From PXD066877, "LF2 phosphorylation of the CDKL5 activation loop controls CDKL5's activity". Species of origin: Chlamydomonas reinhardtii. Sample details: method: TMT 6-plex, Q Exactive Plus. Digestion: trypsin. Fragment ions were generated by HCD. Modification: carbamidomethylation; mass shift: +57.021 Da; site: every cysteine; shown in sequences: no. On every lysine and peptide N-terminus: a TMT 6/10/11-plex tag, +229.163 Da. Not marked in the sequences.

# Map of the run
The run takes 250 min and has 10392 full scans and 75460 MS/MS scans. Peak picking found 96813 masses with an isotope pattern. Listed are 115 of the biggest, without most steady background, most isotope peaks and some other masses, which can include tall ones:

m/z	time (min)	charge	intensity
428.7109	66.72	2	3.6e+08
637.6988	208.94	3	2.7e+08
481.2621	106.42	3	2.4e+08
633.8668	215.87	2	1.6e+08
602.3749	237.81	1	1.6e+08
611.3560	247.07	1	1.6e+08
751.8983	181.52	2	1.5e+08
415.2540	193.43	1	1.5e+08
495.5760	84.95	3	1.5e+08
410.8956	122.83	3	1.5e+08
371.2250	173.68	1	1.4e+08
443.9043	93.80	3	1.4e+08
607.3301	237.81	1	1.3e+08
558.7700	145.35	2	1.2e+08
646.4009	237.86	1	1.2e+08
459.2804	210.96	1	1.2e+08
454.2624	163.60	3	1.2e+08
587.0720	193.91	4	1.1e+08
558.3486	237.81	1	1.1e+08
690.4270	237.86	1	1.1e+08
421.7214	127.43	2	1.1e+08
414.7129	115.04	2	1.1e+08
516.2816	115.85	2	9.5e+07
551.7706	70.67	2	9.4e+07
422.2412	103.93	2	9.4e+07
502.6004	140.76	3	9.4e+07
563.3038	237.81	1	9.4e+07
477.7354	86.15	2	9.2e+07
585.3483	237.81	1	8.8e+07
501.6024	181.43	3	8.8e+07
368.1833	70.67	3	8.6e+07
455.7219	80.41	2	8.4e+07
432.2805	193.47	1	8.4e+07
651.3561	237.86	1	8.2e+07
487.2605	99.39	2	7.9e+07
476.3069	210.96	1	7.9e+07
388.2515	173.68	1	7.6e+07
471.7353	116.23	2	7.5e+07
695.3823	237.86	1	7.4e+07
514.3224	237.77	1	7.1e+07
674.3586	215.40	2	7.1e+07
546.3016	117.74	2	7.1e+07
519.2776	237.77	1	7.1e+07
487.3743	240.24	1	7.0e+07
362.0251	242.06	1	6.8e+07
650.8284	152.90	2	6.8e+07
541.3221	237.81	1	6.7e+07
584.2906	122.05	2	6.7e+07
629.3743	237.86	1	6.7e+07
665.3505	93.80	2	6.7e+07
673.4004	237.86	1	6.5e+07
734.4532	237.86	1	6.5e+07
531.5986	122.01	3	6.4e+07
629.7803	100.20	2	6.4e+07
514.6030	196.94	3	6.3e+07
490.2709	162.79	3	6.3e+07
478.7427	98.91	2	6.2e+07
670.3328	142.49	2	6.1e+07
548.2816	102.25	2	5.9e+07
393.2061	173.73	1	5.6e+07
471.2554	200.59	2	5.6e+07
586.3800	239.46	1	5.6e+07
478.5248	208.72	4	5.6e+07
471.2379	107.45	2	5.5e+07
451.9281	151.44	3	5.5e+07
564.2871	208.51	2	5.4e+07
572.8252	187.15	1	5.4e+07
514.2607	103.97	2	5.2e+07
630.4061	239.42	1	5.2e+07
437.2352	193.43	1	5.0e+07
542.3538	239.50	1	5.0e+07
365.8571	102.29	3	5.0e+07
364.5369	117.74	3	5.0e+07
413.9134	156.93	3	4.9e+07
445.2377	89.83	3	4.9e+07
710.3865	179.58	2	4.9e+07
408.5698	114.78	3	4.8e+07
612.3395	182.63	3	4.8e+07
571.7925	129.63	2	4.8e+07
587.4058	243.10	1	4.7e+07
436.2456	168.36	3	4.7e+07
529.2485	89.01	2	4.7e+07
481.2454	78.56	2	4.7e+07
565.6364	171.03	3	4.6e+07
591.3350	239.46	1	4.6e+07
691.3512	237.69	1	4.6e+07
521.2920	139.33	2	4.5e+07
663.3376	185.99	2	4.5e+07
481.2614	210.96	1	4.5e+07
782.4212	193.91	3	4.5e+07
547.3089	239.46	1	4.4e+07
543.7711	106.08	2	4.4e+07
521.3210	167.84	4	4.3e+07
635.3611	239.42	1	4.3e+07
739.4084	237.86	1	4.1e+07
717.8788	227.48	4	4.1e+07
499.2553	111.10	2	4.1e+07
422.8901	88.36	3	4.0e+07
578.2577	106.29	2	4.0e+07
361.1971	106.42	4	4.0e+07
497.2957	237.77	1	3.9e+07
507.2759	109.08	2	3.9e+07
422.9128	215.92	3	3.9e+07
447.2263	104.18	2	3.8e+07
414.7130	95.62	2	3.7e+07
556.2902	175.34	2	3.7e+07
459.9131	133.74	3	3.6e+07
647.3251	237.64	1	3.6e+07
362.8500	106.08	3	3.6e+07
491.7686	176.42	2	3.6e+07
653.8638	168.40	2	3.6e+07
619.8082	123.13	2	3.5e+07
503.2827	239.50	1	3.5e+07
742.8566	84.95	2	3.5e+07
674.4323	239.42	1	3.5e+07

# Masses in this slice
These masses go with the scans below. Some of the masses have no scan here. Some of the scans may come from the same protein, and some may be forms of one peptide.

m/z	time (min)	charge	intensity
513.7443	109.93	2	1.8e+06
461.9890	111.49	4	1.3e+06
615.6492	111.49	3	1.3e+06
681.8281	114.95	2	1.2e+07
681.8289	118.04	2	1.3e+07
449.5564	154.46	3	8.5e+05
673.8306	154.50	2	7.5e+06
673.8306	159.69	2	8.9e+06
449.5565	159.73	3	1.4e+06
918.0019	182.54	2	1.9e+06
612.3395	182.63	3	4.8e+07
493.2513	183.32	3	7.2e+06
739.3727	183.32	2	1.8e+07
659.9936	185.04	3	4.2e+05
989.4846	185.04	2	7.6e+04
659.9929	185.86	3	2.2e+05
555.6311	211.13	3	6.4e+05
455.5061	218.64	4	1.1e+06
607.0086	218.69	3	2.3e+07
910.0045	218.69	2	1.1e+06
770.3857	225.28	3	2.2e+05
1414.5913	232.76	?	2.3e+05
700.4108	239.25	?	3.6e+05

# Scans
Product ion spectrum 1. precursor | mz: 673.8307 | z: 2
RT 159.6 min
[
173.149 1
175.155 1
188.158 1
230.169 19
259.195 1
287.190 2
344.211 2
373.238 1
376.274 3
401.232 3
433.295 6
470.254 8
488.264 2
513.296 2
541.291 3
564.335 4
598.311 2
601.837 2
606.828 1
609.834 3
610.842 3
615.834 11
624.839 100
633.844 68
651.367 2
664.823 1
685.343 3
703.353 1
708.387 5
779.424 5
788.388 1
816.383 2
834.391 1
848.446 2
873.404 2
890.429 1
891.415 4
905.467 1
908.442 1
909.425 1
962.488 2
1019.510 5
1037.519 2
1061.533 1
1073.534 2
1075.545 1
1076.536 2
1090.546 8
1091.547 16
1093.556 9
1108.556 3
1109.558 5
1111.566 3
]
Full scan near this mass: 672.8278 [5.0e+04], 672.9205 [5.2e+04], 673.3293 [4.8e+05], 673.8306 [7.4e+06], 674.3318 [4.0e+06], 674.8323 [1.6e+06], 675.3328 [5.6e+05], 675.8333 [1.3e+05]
Assigned peaks:
376.274	y1
433.295	y2
564.335	y3
651.367	y4
708.387	y5
779.424	y6
287.190	b1
344.211	b2
401.232	b3
848.446	y7-H3PO4
905.467	y8-H3PO4
962.488	y9-H3PO4
470.254	b4-H3PO4
541.291	b5-H3PO4
598.311	b6-H3PO4
685.343	b7-H3PO4
816.383	b8-H3PO4
873.404	b9-H3PO4
259.195	a1
373.238	a3
624.839	parent-H3PO4++
664.823	parent-H2O++
230.169	whole tag
Top candidate: GGGS(+79.97)AGSMGK (prob. 0.99)

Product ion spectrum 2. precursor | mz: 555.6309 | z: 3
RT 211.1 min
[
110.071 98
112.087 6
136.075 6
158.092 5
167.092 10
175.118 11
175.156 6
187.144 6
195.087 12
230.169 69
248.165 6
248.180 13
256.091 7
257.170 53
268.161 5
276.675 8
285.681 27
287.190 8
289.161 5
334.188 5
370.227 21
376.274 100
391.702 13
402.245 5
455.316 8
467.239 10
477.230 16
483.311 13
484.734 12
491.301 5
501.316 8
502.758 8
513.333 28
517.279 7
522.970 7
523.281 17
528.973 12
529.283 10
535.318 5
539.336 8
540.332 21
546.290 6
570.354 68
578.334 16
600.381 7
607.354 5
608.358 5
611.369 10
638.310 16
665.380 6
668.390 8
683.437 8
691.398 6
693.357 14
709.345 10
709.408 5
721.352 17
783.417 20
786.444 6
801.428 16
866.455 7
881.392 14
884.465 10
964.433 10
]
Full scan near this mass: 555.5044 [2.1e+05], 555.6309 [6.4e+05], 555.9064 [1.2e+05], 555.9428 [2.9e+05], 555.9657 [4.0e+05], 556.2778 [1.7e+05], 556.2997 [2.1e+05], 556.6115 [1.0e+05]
Assigned peaks:
376.274	y1
513.333	y2
257.170	y2++
570.354	y3
285.681	y3++
683.437	y4
287.190	b1
638.310	b4
709.345	b5
881.392	b7
370.227	b2-H3PO4
483.311	b3-H3PO4
540.332	b4-H3PO4
611.369	b5-H3PO4
668.390	b6-H3PO4
783.417	b7-H3PO4
884.465	b8-H3PO4
964.433	b8-H2O
522.970	parent-H3PO4+++
167.092	internal-GH-CO
195.087	internal-GH
110.071	Imm-H
230.169	whole tag
Top candidate: GT(+79.97)LGAGDTLGHK (prob. 0.99)

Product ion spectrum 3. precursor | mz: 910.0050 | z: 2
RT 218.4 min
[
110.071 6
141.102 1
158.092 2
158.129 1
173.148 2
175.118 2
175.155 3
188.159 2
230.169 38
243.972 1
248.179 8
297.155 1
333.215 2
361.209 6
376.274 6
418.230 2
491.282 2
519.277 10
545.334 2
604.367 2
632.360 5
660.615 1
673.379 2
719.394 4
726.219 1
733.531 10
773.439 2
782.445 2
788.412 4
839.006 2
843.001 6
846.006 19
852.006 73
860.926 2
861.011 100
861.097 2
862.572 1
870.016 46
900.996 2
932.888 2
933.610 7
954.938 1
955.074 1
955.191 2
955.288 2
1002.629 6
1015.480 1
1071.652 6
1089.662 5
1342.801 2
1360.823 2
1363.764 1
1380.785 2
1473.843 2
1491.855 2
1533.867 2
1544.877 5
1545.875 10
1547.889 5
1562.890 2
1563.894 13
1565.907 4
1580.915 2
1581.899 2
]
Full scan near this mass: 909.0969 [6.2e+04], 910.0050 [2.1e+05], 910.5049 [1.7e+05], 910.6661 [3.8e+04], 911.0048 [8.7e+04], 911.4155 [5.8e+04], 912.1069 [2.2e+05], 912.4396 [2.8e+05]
Assigned peaks:
376.274	y1
733.531	y2
862.572	y3
933.610	y4
361.209	b1
418.230	b2
519.277	b3
632.360	b4
719.394	b5
1002.629	y5-H3PO4
1089.662	y6-H3PO4
545.334	y6-H3PO4++
1360.823	y9-H3PO4
788.412	b6-H3PO4
673.379	b9-H3PO4++
333.215	a1
491.282	a3
604.367	a4
861.011	parent-H3PO4++
900.996	parent-H2O++
230.169	whole tag
Top candidate: MGTLSS(+79.97)AEKK (prob. 0.98)

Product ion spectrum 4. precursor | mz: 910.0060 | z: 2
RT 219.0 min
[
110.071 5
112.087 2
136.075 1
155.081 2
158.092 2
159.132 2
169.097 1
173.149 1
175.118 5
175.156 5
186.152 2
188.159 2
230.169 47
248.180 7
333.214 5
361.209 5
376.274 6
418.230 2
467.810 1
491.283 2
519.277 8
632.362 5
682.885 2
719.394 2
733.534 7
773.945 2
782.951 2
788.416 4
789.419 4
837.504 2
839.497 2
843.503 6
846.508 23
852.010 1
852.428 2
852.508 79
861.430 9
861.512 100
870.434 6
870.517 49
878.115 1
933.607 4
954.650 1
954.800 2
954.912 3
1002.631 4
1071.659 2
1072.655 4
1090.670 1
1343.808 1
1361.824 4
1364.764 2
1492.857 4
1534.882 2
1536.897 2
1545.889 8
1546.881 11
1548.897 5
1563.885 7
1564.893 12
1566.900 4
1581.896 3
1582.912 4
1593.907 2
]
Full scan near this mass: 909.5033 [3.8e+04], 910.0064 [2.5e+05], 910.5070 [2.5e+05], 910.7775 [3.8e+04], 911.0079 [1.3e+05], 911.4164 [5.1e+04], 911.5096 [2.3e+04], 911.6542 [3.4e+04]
Same precursor as scan 3. Recurring here: that scan's b1, b2, b3, b4, b5, y1, y2 and y4.
Assigned peaks:
376.274	y1
733.534	y2
933.607	y4
361.209	b1
418.230	b2
519.277	b3
632.362	b4
719.394	b5
1002.631	y5-H3PO4
788.416	b6-H3PO4
333.214	a1
491.283	a3
230.169	whole tag
Top candidate: MGTLSS(+79.97)AEKK (prob. 0.90)

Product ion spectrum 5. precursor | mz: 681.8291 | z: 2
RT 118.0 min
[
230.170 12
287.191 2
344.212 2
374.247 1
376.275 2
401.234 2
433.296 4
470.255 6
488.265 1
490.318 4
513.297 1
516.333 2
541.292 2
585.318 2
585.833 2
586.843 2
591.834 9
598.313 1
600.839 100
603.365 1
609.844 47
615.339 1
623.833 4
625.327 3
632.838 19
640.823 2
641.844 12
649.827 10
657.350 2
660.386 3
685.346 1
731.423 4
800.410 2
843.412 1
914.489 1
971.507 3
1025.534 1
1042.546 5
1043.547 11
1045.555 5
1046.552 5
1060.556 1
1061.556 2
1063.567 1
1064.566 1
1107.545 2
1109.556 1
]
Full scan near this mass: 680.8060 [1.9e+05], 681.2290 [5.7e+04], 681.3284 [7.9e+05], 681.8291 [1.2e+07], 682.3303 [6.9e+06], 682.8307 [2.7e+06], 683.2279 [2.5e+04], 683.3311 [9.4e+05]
Assigned peaks:
376.275	y1
433.296	y2
287.191	b1
344.212	b2
401.234	b3
488.265	b4
516.333	y3-CH4SO
470.255	b4-H2O
541.292	b5-H2O
598.313	b6-H2O
685.346	b7-H3PO4
632.838	parent-H3PO4++
649.827	parent-CH4SO++
230.170	whole tag
Top candidate: GGGSAGS(+79.97)M(+15.99)GK (prob. 0.50) / GGGS(+79.97)AGSM(+15.99)GK (prob. 0.40)
Positional isomers that this scan does not fully resolve.

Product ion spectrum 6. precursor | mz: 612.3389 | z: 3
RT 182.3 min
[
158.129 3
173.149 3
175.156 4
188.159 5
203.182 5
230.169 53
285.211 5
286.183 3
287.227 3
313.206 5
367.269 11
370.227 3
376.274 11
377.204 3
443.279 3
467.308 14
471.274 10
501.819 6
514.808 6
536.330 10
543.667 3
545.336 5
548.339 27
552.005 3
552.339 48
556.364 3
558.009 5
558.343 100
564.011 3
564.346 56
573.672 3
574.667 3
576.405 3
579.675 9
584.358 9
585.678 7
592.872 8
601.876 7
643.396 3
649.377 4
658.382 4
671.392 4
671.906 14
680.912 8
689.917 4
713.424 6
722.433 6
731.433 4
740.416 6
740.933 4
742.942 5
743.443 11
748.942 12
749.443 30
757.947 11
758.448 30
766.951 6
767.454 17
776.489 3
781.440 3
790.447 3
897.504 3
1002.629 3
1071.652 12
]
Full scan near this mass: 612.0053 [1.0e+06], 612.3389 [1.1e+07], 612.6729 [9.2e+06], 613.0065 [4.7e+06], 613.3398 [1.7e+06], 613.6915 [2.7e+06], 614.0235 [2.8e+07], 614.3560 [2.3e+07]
Assigned peaks:
376.274	y1
367.269	y2++
467.308	y4++
377.204	b1
1002.629	y5-H3PO4
501.819	y5-H3PO4++
545.336	y6-H3PO4++
601.876	y7-H3PO4++
680.912	y9-H3PO4++
370.227	b2-CH4SO
471.274	b3-CH4SO
584.358	b4-CH4SO
671.392	b5-CH4SO
579.675	parent-H3PO4+++
230.169	whole tag
Top candidate: M(+15.99)GTLSS(+79.97)AEKK (prob. 0.80) / M(+15.99)GTLS(+79.97)SAEKK (prob. 0.10)
Positional isomers that this scan does not fully resolve.

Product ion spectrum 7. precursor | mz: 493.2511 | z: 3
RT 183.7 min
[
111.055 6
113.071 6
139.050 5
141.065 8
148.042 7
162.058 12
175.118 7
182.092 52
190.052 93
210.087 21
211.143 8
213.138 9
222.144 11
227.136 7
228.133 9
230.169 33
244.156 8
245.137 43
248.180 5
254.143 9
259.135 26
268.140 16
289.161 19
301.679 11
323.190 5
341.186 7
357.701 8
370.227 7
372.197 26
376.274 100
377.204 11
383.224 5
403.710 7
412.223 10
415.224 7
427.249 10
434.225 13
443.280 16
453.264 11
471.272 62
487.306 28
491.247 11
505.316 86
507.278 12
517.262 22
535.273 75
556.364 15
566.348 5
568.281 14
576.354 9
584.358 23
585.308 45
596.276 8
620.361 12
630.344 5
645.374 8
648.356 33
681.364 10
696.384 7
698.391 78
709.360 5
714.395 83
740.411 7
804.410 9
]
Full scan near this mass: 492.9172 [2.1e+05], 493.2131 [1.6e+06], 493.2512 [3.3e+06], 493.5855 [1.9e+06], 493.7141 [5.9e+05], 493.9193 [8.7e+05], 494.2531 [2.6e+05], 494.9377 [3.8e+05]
Assigned peaks:
376.274	y1
505.316	y2
576.354	y3
377.204	b1
434.225	b2
535.273	b3
648.356	b4
487.306	y2-H2O
244.156	y2-H2O++
645.374	y4-H3PO4
323.190	y4-H3PO4++
370.227	b2-CH4SO
471.272	b3-CH4SO
517.262	b3-H2O
584.358	b4-CH4SO
630.344	b4-H2O
804.410	b6-H3PO4
507.278	a3
620.361	a4
230.169	whole tag
Top candidate: M(+15.99)GTLSS(+79.97)AEK (prob. 0.80) / M(+15.99)GTLS(+79.97)SAEK (prob. 0.15)
Positional isomers that this scan does not fully resolve.

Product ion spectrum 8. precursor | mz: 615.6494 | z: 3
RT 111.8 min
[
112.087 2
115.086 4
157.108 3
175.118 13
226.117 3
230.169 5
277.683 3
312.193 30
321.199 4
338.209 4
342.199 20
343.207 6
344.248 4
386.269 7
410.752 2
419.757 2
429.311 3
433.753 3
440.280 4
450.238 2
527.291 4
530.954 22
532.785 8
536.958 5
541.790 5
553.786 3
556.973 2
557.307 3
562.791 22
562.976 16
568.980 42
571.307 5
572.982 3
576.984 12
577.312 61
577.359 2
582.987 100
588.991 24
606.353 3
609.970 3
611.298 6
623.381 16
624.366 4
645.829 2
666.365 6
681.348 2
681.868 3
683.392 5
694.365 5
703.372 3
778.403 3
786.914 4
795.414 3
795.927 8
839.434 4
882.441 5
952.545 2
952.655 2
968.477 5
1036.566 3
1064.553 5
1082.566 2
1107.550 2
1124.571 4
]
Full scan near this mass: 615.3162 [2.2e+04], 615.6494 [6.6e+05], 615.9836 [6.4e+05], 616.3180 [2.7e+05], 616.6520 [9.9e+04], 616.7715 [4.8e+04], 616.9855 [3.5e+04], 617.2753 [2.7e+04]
Assigned peaks:
175.118	y1
343.207	y3
683.392	y6
342.199	y6++
450.238	y8++
1124.571	y10
562.791	y10++
386.269	b1
277.683	b3++
157.108	y1-H2O
666.365	y6-NH3
795.414	y7-NH3
882.441	y8-NH3
1107.550	y10-NH3
553.786	y10-H2O++
645.829	y12-H3PO4++
681.348	y13-H3PO4++
440.280	b2-NH3
623.381	b4-H3PO4
312.193	b4-H3PO4++
532.785	b8-H3PO4++
429.311	a2
582.987	parent-H3PO4+++
609.970	parent-NH3+++
226.117	internal-PQ
112.087	Imm-R-NH3
230.169	whole tag
Top candidate: RAPS(+79.97)PQSEPSRPAR (prob. 0.99)

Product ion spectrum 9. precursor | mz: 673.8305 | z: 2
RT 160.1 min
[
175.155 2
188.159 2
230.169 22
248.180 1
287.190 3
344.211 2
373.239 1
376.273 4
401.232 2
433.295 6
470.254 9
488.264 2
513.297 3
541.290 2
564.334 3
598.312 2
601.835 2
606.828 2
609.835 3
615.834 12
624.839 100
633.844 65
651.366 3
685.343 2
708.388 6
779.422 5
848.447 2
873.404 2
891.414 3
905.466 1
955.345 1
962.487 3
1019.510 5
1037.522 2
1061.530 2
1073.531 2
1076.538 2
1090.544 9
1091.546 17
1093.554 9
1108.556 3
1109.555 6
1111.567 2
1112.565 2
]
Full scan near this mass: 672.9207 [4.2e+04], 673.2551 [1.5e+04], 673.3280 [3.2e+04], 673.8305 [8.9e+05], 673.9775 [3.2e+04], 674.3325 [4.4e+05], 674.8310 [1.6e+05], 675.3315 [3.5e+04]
The same precursor as scan 1. The peaks in common include that scan's b2, b3, y1, y2, y3, y4, y5 and y6.
Assigned peaks:
376.273	y1
433.295	y2
564.334	y3
651.366	y4
708.388	y5
779.422	y6
287.190	b1
344.211	b2
401.232	b3
848.447	y7-H3PO4
905.466	y8-H3PO4
962.487	y9-H3PO4
470.254	b4-H3PO4
541.290	b5-H3PO4
598.312	b6-H3PO4
685.343	b7-H3PO4
873.404	b9-H3PO4
373.239	a3
624.839	parent-H3PO4++
230.169	whole tag
Top candidate: GGGS(+79.97)AGSMGK (prob. 0.99)

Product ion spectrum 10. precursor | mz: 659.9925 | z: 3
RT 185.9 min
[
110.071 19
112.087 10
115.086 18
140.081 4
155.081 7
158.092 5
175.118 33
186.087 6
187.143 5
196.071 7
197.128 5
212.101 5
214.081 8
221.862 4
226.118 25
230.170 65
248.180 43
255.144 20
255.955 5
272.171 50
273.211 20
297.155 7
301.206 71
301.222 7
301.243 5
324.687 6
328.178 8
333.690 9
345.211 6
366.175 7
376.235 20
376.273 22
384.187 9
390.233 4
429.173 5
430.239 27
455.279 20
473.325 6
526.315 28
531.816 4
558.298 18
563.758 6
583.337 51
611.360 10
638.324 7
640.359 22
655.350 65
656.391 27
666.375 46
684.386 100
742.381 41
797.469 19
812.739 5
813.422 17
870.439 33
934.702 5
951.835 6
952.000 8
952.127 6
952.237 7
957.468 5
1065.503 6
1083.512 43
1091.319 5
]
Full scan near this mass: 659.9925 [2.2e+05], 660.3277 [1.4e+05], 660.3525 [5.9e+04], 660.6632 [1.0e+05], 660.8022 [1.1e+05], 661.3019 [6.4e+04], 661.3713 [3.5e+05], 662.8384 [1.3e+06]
Assigned peaks:
175.118	y1
272.171	y2
430.239	y4
558.298	y5
655.350	y6
328.178	y6++
742.381	y7
813.422	y8
870.439	y9
957.468	y10
301.206	b1
455.279	b3
526.315	b4
583.337	b5
684.386	b6
797.469	b7
158.092	y1-NH3
255.144	y2-NH3
638.324	y6-NH3
1083.512	y12-H3PO4
666.375	b6-H2O
273.211	a1
656.391	a6
155.081	internal-PG
186.087	internal-GAG
226.118	internal-PQ
297.155	internal-PQA
384.187	internal-ASPQ
112.087	Imm-R-NH3
230.170	whole tag
Top candidate: APGAGTIGS(+79.97)SGASPQASPR (prob. 0.90) / APGAGTIGSS(+79.97)GASPQASPR (prob. 0.10)
Positional isomers that this scan does not fully resolve.

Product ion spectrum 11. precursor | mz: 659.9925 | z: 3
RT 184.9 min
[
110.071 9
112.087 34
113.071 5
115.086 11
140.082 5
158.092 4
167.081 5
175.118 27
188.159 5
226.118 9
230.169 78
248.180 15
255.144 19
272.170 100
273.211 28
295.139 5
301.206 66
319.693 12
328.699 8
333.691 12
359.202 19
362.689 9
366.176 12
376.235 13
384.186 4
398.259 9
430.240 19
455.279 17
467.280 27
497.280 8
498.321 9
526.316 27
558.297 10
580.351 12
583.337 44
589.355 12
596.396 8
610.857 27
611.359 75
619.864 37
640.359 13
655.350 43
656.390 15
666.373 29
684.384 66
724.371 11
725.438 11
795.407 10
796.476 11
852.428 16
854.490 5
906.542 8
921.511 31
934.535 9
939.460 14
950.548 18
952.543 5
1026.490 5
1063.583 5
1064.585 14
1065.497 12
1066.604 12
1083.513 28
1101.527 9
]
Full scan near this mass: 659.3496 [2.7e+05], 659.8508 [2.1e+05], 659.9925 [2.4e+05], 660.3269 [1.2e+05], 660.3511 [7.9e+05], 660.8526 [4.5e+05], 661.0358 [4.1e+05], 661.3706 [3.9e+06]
The same precursor as scan 10. A modification may sit on another residue here, which would move the fragments between the two sites. Shared peaks include scan 10's b4, b5, b6, y1, y2, y4, y5 and y6.
Assigned peaks:
175.118	y1
272.170	y2
359.202	y3
430.240	y4
558.297	y5
655.350	y6
301.206	b1
398.259	b2
455.279	b3
526.316	b4
583.337	b5
684.384	b6
854.490	b8
158.092	y1-NH3
255.144	y2-NH3
724.371	y7-H3PO4
362.689	y7-H3PO4++
795.407	y8-H3PO4
852.428	y9-H3PO4
939.460	y10-H3PO4
1026.490	y11-H3PO4
1083.513	y12-H3PO4
666.373	b6-H2O
273.211	a1
498.321	a4
656.390	a6
226.118	internal-PQ
384.186	internal-PQAS
112.087	Imm-R-NH3
230.169	whole tag
Top candidate: APGAGTIGSSGAS(+79.97)PQASPR (prob. 0.99)

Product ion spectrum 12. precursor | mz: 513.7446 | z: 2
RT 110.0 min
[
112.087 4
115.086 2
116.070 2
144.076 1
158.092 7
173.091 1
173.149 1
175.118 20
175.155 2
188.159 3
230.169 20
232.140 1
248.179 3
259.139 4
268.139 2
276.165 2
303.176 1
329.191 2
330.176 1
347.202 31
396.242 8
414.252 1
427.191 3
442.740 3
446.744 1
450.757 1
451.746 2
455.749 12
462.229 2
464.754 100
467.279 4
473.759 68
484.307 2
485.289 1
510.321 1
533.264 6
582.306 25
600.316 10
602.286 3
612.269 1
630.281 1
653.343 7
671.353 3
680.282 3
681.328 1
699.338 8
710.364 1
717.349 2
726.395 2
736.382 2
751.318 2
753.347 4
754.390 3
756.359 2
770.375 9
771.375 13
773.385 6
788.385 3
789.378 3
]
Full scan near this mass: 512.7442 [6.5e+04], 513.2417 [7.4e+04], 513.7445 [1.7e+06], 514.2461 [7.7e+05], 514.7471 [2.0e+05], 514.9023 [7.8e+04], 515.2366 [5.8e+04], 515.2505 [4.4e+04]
Assigned peaks:
175.118	y1
276.165	y2
347.202	y3
462.229	y4
533.264	y5
680.282	b4
751.318	b5
158.092	y1-NH3
259.139	y2-NH3
329.191	y3-H2O
330.176	y3-NH3
602.286	y6-H3PO4
396.242	b2-H3PO4
467.279	b3-H3PO4
582.306	b4-H3PO4
653.343	b5-H3PO4
754.390	b6-H3PO4
464.754	parent-H3PO4++
173.091	internal-AT
112.087	Imm-R-NH3
230.169	whole tag
Top candidate: PS(+79.97)ADATR (prob. 0.99)

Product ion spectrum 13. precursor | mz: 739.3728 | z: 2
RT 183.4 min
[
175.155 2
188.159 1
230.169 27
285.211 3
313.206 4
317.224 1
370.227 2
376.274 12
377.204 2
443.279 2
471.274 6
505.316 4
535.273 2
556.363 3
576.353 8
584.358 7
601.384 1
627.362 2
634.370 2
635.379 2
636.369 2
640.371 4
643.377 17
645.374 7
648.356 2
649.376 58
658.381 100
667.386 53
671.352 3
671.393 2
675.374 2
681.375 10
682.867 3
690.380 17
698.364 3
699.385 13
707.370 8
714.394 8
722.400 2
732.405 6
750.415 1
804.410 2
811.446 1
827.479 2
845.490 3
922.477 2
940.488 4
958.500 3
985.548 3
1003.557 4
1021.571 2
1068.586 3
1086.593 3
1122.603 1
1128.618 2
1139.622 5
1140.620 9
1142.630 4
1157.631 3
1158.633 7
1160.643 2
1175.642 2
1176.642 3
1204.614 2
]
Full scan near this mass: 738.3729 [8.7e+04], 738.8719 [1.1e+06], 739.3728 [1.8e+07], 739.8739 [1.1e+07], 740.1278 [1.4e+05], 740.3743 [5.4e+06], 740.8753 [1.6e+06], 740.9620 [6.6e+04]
Assigned peaks:
376.274	y1
505.316	y2
576.353	y3
377.204	b1
535.273	b3
648.356	b4
645.374	y4-H3PO4
732.405	y5-H3PO4
845.490	y6-H3PO4
1003.557	y8-H3PO4
370.227	b2-CH4SO
471.274	b3-CH4SO
584.358	b4-CH4SO
671.393	b5-CH4SO
804.410	b6-H3PO4
690.380	parent-H3PO4++
707.370	parent-CH4SO++
230.169	whole tag
Top candidate: M(+15.99)GTLSS(+79.97)AEK (prob. 0.80) / M(+15.99)GTLS(+79.97)SAEK (prob. 0.10)
Positional isomers that this scan does not fully resolve.

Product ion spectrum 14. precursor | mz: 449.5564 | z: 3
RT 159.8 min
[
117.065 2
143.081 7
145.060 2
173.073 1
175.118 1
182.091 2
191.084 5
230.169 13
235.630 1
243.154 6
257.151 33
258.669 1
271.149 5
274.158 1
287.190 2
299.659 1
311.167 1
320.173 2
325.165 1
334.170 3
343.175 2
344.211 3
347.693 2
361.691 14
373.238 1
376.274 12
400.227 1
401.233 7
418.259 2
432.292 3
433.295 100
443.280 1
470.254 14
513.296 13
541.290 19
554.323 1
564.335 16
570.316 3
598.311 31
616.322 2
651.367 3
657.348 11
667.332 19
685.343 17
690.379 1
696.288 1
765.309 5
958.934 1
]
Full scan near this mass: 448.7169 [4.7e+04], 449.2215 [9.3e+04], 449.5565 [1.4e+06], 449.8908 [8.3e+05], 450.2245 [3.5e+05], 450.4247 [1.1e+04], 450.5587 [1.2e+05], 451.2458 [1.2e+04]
The same neutral mass as scan 1, in a different charge state and at about the same time. Shared peaks include that scan's b1, b2, b3, y1, y2, y3 and y4.
Assigned peaks:
376.274	y1
433.295	y2
564.335	y3
651.367	y4
287.190	b1
344.211	b2
401.233	b3
696.288	b6
274.158	y3-NH3++
690.379	y5-H2O
470.254	b4-H3PO4
541.290	b5-H3PO4
598.311	b6-H3PO4
685.343	b7-H3PO4
765.309	b7-H2O
373.238	a3
117.065	internal-GS-CO
145.060	internal-GS
230.169	whole tag
Top candidate: GGGS(+79.97)AGSMGK (prob. 0.99)

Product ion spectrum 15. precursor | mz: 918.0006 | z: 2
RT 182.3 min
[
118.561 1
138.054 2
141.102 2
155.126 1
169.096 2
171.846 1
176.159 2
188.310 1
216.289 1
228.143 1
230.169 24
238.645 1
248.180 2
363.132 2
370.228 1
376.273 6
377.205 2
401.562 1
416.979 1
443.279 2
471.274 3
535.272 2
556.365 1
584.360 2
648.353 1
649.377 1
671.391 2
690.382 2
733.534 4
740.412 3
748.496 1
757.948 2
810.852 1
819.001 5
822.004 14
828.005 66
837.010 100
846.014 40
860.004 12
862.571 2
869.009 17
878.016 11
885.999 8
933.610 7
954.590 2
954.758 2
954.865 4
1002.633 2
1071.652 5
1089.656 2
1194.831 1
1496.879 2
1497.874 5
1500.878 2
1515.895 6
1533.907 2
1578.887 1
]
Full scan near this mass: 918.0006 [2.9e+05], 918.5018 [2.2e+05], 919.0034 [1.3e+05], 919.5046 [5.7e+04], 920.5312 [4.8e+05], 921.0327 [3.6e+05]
Relative to scan 4, the neutral mass is about 15.99 Da heavier. The peaks in common include that scan's y1, y2 and y4. Shifted by that mass: scan 4's b1 to 377.205, b3 to 535.272, b4 to 648.353.
Assigned peaks:
376.273	y1
733.534	y2
862.571	y3
933.610	y4
377.205	b1
535.272	b3
648.353	b4
1002.633	y5-H3PO4
1089.656	y6-H3PO4
370.228	b2-CH4SO
471.274	b3-CH4SO
584.360	b4-CH4SO
671.391	b5-CH4SO
869.009	parent-H3PO4++
885.999	parent-CH4SO++
230.169	whole tag
Top candidate: M(+15.99)GTLSS(+79.97)AEKK (prob. 0.65) / M(+15.99)GTLS(+79.97)SAEKK (prob. 0.20)
Positional isomers that this scan does not fully resolve.

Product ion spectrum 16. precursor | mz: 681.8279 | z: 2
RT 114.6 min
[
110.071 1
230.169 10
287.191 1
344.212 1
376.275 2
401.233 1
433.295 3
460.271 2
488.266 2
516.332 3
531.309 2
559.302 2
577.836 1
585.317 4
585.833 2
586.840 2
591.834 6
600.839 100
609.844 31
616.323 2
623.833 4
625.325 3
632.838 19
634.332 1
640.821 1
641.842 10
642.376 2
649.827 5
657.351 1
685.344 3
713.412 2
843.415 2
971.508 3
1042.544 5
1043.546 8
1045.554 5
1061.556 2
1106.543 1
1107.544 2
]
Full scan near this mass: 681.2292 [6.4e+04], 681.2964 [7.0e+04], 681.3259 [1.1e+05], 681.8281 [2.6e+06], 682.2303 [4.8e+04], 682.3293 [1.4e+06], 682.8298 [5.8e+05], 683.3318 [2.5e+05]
Against scan 14, this peptide measures about 15.99 Da heavier. The peaks in common include that scan's b1, b2, b3, y1 and y2.
Assigned peaks:
376.275	y1
433.295	y2
287.191	b1
344.212	b2
401.233	b3
488.266	b4
559.302	b5
616.323	b6
516.332	y3-CH4SO
685.344	b7-H3PO4
460.271	a4
531.309	a5
632.838	parent-H3PO4++
649.827	parent-CH4SO++
230.169	whole tag
Top candidate: GGGSAGS(+79.97)M(+15.99)GK (prob. 0.90)

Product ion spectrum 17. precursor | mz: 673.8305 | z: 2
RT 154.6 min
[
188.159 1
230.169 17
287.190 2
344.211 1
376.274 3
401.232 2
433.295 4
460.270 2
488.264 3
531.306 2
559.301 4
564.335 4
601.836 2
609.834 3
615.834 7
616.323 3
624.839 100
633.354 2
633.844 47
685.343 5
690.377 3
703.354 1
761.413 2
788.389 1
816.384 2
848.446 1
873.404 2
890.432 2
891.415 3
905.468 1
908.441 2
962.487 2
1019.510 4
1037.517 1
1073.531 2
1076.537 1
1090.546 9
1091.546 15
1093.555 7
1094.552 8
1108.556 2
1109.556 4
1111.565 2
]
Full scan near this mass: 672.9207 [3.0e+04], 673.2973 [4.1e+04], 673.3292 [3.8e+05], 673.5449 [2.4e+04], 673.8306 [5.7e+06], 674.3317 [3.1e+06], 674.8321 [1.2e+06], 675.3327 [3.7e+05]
The same precursor as scan 9, but 5 min earlier. A modification may sit on another residue here, which would move the fragments between the two sites. Shared peaks include that scan's b1, b2, b3, y1, y2 and y3.
Assigned peaks:
376.274	y1
433.295	y2
564.335	y3
287.190	b1
344.211	b2
401.232	b3
488.264	b4
559.301	b5
616.323	b6
633.354	y4-H3PO4
690.377	y5-H3PO4
761.413	y6-H3PO4
848.446	y7-H3PO4
905.468	y8-H3PO4
962.487	y9-H3PO4
685.343	b7-H3PO4
816.384	b8-H3PO4
873.404	b9-H3PO4
460.270	a4
531.306	a5
624.839	parent-H3PO4++
230.169	whole tag
Top candidate: GGGSAGS(+79.97)MGK (prob. 0.99)

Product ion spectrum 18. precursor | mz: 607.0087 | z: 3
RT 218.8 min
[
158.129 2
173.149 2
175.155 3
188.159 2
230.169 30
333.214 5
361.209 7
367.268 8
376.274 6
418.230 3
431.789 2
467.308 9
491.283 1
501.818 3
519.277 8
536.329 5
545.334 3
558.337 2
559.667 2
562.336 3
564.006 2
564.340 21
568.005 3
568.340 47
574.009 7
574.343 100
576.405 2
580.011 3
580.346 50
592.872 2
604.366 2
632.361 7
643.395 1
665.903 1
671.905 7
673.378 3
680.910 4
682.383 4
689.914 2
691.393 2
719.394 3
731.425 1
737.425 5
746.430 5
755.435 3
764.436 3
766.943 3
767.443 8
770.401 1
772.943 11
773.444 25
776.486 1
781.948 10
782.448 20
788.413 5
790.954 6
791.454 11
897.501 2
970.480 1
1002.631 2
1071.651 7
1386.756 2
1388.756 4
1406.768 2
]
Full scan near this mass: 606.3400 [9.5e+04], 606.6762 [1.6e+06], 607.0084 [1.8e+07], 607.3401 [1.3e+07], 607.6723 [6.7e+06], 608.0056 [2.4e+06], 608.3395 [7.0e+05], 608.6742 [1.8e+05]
The same neutral mass as scan 4, at another charge and at about the same time. Shared peaks include scan 4's b1, b2, b3, b4, b5 and y1.
Assigned peaks:
376.274	y1
367.268	y2++
431.789	y3++
467.308	y4++
361.209	b1
418.230	b2
519.277	b3
632.361	b4
719.394	b5
1002.631	y5-H3PO4
501.818	y5-H3PO4++
545.334	y6-H3PO4++
680.910	y9-H3PO4++
788.413	b6-H3PO4
673.378	b9-H3PO4++
333.214	a1
491.283	a3
604.366	a4
691.393	a5
574.343	parent-H3PO4+++
230.169	whole tag
Top candidate: MGTLSS(+79.97)AEKK (prob. 0.90)

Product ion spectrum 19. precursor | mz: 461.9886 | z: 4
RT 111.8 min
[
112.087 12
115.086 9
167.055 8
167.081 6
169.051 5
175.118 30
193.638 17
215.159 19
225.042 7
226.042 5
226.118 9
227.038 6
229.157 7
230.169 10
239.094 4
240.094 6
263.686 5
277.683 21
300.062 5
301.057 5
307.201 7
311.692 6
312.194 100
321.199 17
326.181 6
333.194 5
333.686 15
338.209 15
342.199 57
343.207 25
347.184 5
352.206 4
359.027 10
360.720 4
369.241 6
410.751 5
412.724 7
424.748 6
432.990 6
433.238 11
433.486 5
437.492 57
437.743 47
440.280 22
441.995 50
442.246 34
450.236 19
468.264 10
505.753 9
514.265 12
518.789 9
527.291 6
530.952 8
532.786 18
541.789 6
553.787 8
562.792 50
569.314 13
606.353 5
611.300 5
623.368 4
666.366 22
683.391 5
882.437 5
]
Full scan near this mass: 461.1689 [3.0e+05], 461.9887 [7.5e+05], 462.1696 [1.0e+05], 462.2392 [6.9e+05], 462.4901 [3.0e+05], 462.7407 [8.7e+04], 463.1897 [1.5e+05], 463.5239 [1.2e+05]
The same neutral mass as scan 8, in a different charge state and at about the same time. Recurring here: scan 8's b3++, y1, y3, y6, y6++, y8++ and y10++.
Assigned peaks:
175.118	y1
343.207	y3
683.391	y6
342.199	y6++
450.236	y8++
514.265	y9++
562.792	y10++
193.638	b1++
229.157	b2++
277.683	b3++
326.181	y3-NH3
569.314	y5-NH3
666.366	y6-NH3
333.194	y6-H2O++
333.686	y6-NH3++
882.437	y8-NH3
505.753	y9-NH3++
553.787	y10-H2O++
440.280	b2-NH3
312.194	b4-H3PO4++
360.720	b5-H3PO4++
424.748	b6-H3PO4++
468.264	b7-H3PO4++
532.786	b8-H3PO4++
437.492	parent-H3PO4++++
226.118	internal-PQ
112.087	Imm-R-NH3
230.169	whole tag
437.743	parent-H3PO4++++ isotope
Top candidate: RAPS(+79.97)PQSEPSRPAR (prob. 0.99)

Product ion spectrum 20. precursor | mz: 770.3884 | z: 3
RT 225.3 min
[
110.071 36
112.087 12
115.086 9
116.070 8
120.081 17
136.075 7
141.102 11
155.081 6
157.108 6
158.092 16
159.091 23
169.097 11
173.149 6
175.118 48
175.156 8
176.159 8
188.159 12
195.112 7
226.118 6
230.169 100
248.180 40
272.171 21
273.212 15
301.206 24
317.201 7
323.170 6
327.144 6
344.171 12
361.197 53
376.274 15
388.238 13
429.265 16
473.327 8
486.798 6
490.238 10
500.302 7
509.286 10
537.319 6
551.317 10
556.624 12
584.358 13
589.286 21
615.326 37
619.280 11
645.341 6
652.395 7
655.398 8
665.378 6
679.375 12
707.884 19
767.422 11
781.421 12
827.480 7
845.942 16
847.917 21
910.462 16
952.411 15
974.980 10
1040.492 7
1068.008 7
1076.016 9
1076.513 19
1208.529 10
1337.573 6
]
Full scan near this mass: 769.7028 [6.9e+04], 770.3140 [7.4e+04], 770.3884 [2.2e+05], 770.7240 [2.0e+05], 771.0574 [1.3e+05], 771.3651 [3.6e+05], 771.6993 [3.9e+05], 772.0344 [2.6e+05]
Assigned peaks:
175.118	y1
361.197	y2
490.238	y3
619.280	y4
952.411	y7
1208.529	y9
1337.573	y10
847.917	y11++
301.206	b1
429.265	b2
500.302	b3
615.326	b4
486.798	b5++
551.317	b6++
679.375	b8++
707.884	b9++
781.421	b10++
845.942	b11++
910.462	b12++
974.980	b13++
157.108	y1-H2O
158.092	y1-NH3
344.171	y2-NH3
273.212	a1
112.087	Imm-R-NH3
120.081	Imm-F
159.091	Imm-W
230.169	whole tag
Top candidate: AQADKEQQGFEEEWR (prob. 0.99)

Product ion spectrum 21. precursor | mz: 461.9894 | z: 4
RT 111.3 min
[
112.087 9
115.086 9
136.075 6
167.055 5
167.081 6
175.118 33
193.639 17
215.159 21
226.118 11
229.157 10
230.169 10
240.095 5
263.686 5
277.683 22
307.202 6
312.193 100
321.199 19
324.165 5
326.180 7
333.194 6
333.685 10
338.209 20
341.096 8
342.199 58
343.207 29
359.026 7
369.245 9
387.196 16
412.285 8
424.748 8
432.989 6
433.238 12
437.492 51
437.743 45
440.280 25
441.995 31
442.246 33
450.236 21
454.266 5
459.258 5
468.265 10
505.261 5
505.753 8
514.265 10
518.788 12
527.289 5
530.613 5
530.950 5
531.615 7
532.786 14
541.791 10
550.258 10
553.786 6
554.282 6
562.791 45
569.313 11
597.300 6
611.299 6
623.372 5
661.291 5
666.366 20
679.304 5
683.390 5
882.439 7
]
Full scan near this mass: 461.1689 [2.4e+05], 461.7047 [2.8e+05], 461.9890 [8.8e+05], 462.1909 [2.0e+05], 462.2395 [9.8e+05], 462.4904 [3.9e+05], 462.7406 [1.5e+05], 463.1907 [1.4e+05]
Same neutral mass as scan 8, in a different charge state. The peaks in common include that scan's b3++, y1, y3, y6, y6++, y8++ and y10++.
Assigned peaks:
175.118	y1
343.207	y3
683.390	y6
342.199	y6++
450.236	y8++
514.265	y9++
562.791	y10++
193.639	b1++
229.157	b2++
277.683	b3++
326.180	y3-NH3
569.313	y5-NH3
666.366	y6-NH3
333.194	y6-H2O++
333.685	y6-NH3++
882.439	y8-NH3
505.261	y9-H2O++
505.753	y9-NH3++
553.786	y10-H2O++
554.282	y10-NH3++
597.300	y11-H3PO4++
440.280	b2-NH3
312.193	b4-H3PO4++
424.748	b6-H3PO4++
468.265	b7-H3PO4++
532.786	b8-H3PO4++
437.492	parent-H3PO4++++
226.118	internal-PQ
112.087	Imm-R-NH3
230.169	whole tag
437.743	parent-H3PO4++++ isotope
Top candidate: RAPS(+79.97)PQSEPSRPAR (prob. 0.99)

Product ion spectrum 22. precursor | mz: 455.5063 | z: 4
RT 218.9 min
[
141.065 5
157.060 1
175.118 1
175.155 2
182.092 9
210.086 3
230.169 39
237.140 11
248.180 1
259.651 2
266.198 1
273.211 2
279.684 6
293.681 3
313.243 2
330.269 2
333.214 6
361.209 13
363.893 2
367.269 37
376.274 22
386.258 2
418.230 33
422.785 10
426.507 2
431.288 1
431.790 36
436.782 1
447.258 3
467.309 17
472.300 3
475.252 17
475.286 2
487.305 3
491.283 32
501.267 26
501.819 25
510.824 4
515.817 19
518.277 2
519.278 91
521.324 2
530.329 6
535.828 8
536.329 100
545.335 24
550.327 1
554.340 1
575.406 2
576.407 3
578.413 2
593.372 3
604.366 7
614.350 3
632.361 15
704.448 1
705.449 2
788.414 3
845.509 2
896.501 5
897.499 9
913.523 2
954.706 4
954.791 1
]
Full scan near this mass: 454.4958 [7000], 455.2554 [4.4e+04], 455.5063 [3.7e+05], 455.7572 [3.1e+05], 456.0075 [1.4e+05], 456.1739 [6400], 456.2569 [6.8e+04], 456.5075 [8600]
The same neutral mass as scan 3, at another charge. Recurring here: scan 3's b1, b2, b3, b4 and y1.
Assigned peaks:
376.274	y1
367.269	y2++
431.790	y3++
467.309	y4++
361.209	b1
418.230	b2
519.278	b3
632.361	b4
422.785	y3-H2O++
501.819	y5-H3PO4++
545.335	y6-H3PO4++
501.267	b3-H2O
614.350	b4-H2O
788.414	b6-H3PO4
333.214	a1
491.283	a3
604.366	a4
487.305	internal-EK
230.169	whole tag
Top candidate: MGTLSS(+79.97)AEKK (prob. 0.65) / MGTLS(+79.97)SAEKK (prob. 0.35)
Positional isomers that this scan does not fully resolve.

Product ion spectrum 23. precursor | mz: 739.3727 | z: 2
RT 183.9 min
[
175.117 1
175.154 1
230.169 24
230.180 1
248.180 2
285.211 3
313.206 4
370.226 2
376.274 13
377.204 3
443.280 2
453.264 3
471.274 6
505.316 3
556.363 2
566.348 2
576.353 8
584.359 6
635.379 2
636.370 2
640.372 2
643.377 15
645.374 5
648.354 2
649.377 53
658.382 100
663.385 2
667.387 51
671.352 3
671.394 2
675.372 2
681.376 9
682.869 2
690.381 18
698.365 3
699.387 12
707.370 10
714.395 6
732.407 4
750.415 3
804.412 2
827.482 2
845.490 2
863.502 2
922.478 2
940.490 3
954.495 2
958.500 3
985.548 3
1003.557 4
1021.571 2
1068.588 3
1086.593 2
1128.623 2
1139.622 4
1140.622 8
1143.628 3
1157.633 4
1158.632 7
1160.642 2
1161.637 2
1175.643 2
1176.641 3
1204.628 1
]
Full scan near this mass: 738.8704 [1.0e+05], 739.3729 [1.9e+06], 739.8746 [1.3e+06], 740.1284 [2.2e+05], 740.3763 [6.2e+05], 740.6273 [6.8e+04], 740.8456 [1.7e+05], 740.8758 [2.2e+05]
Assigned peaks:
376.274	y1
505.316	y2
576.353	y3
663.385	y4
750.415	y5
863.502	y6
377.204	b1
645.374	y4-H2O
732.407	y5-H2O
845.490	y6-H2O
1003.557	y8-H3PO4
370.226	b2-CH4SO
804.412	b6-H3PO4
690.381	parent-H3PO4++
707.370	parent-CH4SO++
230.169	whole tag
Top candidate: M(+15.99)GT(+79.97)LSSAEK (prob. 0.45) / M(+15.99)GTLS(+79.97)SAEK (prob. 0.30) / M(+15.99)GTLSS(+79.97)AEK (prob. 0.10)
Positional isomers that this scan does not fully resolve.

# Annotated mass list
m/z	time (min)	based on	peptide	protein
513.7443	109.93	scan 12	PS(+79.97)ADATR	ODA1
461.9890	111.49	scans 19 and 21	RAPS(+79.97)PQSEPSRPAR	Uncharacterized protein (A0A2K3D767)
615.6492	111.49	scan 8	RAPS(+79.97)PQSEPSRPAR	Uncharacterized protein (A0A2K3D767)
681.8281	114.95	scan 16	GGGSAGS(+79.97)M(+15.99)GK	ODA1
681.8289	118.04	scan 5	GGGSAGS(+79.97)M(+15.99)GK (site uncertain)	ODA1
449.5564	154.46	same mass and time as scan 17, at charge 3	GGGSAGS(+79.97)MGK	ODA1
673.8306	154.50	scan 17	GGGSAGS(+79.97)MGK	ODA1
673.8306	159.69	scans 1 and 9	GGGS(+79.97)AGSMGK	ODA1
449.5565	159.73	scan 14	GGGS(+79.97)AGSMGK	ODA1
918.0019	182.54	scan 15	M(+15.99)GTLSS(+79.97)AEKK (site uncertain)	ODA1
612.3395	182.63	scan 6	M(+15.99)GTLSS(+79.97)AEKK (site uncertain)	ODA1
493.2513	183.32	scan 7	M(+15.99)GTLSS(+79.97)AEK (site uncertain)	ODA1
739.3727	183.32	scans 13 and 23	M(+15.99)GTLSS(+79.97)AEK (site uncertain)	ODA1
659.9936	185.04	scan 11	APGAGTIGSSGAS(+79.97)PQASPR	Uncharacterized protein (A0A2K3D767)
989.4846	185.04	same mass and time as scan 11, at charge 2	APGAGTIGSSGAS(+79.97)PQASPR	Uncharacterized protein (A0A2K3D767)
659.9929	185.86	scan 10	APGAGTIGS(+79.97)SGASPQASPR (site uncertain)	Uncharacterized protein (A0A2K3D767)
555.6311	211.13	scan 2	GT(+79.97)LGAGDTLGHK	ODA1
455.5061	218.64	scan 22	MGTLSS(+79.97)AEKK (site uncertain)	ODA1
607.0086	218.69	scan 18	MGTLSS(+79.97)AEKK	ODA1
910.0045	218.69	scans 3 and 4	MGTLSS(+79.97)AEKK	ODA1
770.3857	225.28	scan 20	AQADKEQQGFEEEWR	ODA1
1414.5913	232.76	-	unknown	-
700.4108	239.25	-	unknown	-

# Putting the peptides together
- Scans 1, 2, 3, 4, 5, 6, 7, 9, 12, 13, 14, 15, 16, 17, 18, 20, 22 and 23: 6 peptides of Outer dynein arm protein 1 (ODA1, A8JF70). These scans cover residues 2-30, 214-228 and 262-271 of its 552 residues.
- Scans 8, 10, 11, 19 and 21: 2 peptides of Uncharacterized protein (CHLRE_11g467529v5, A0A2K3D767). These scans cover residues 382-395 and 711-729 of its 1557 residues.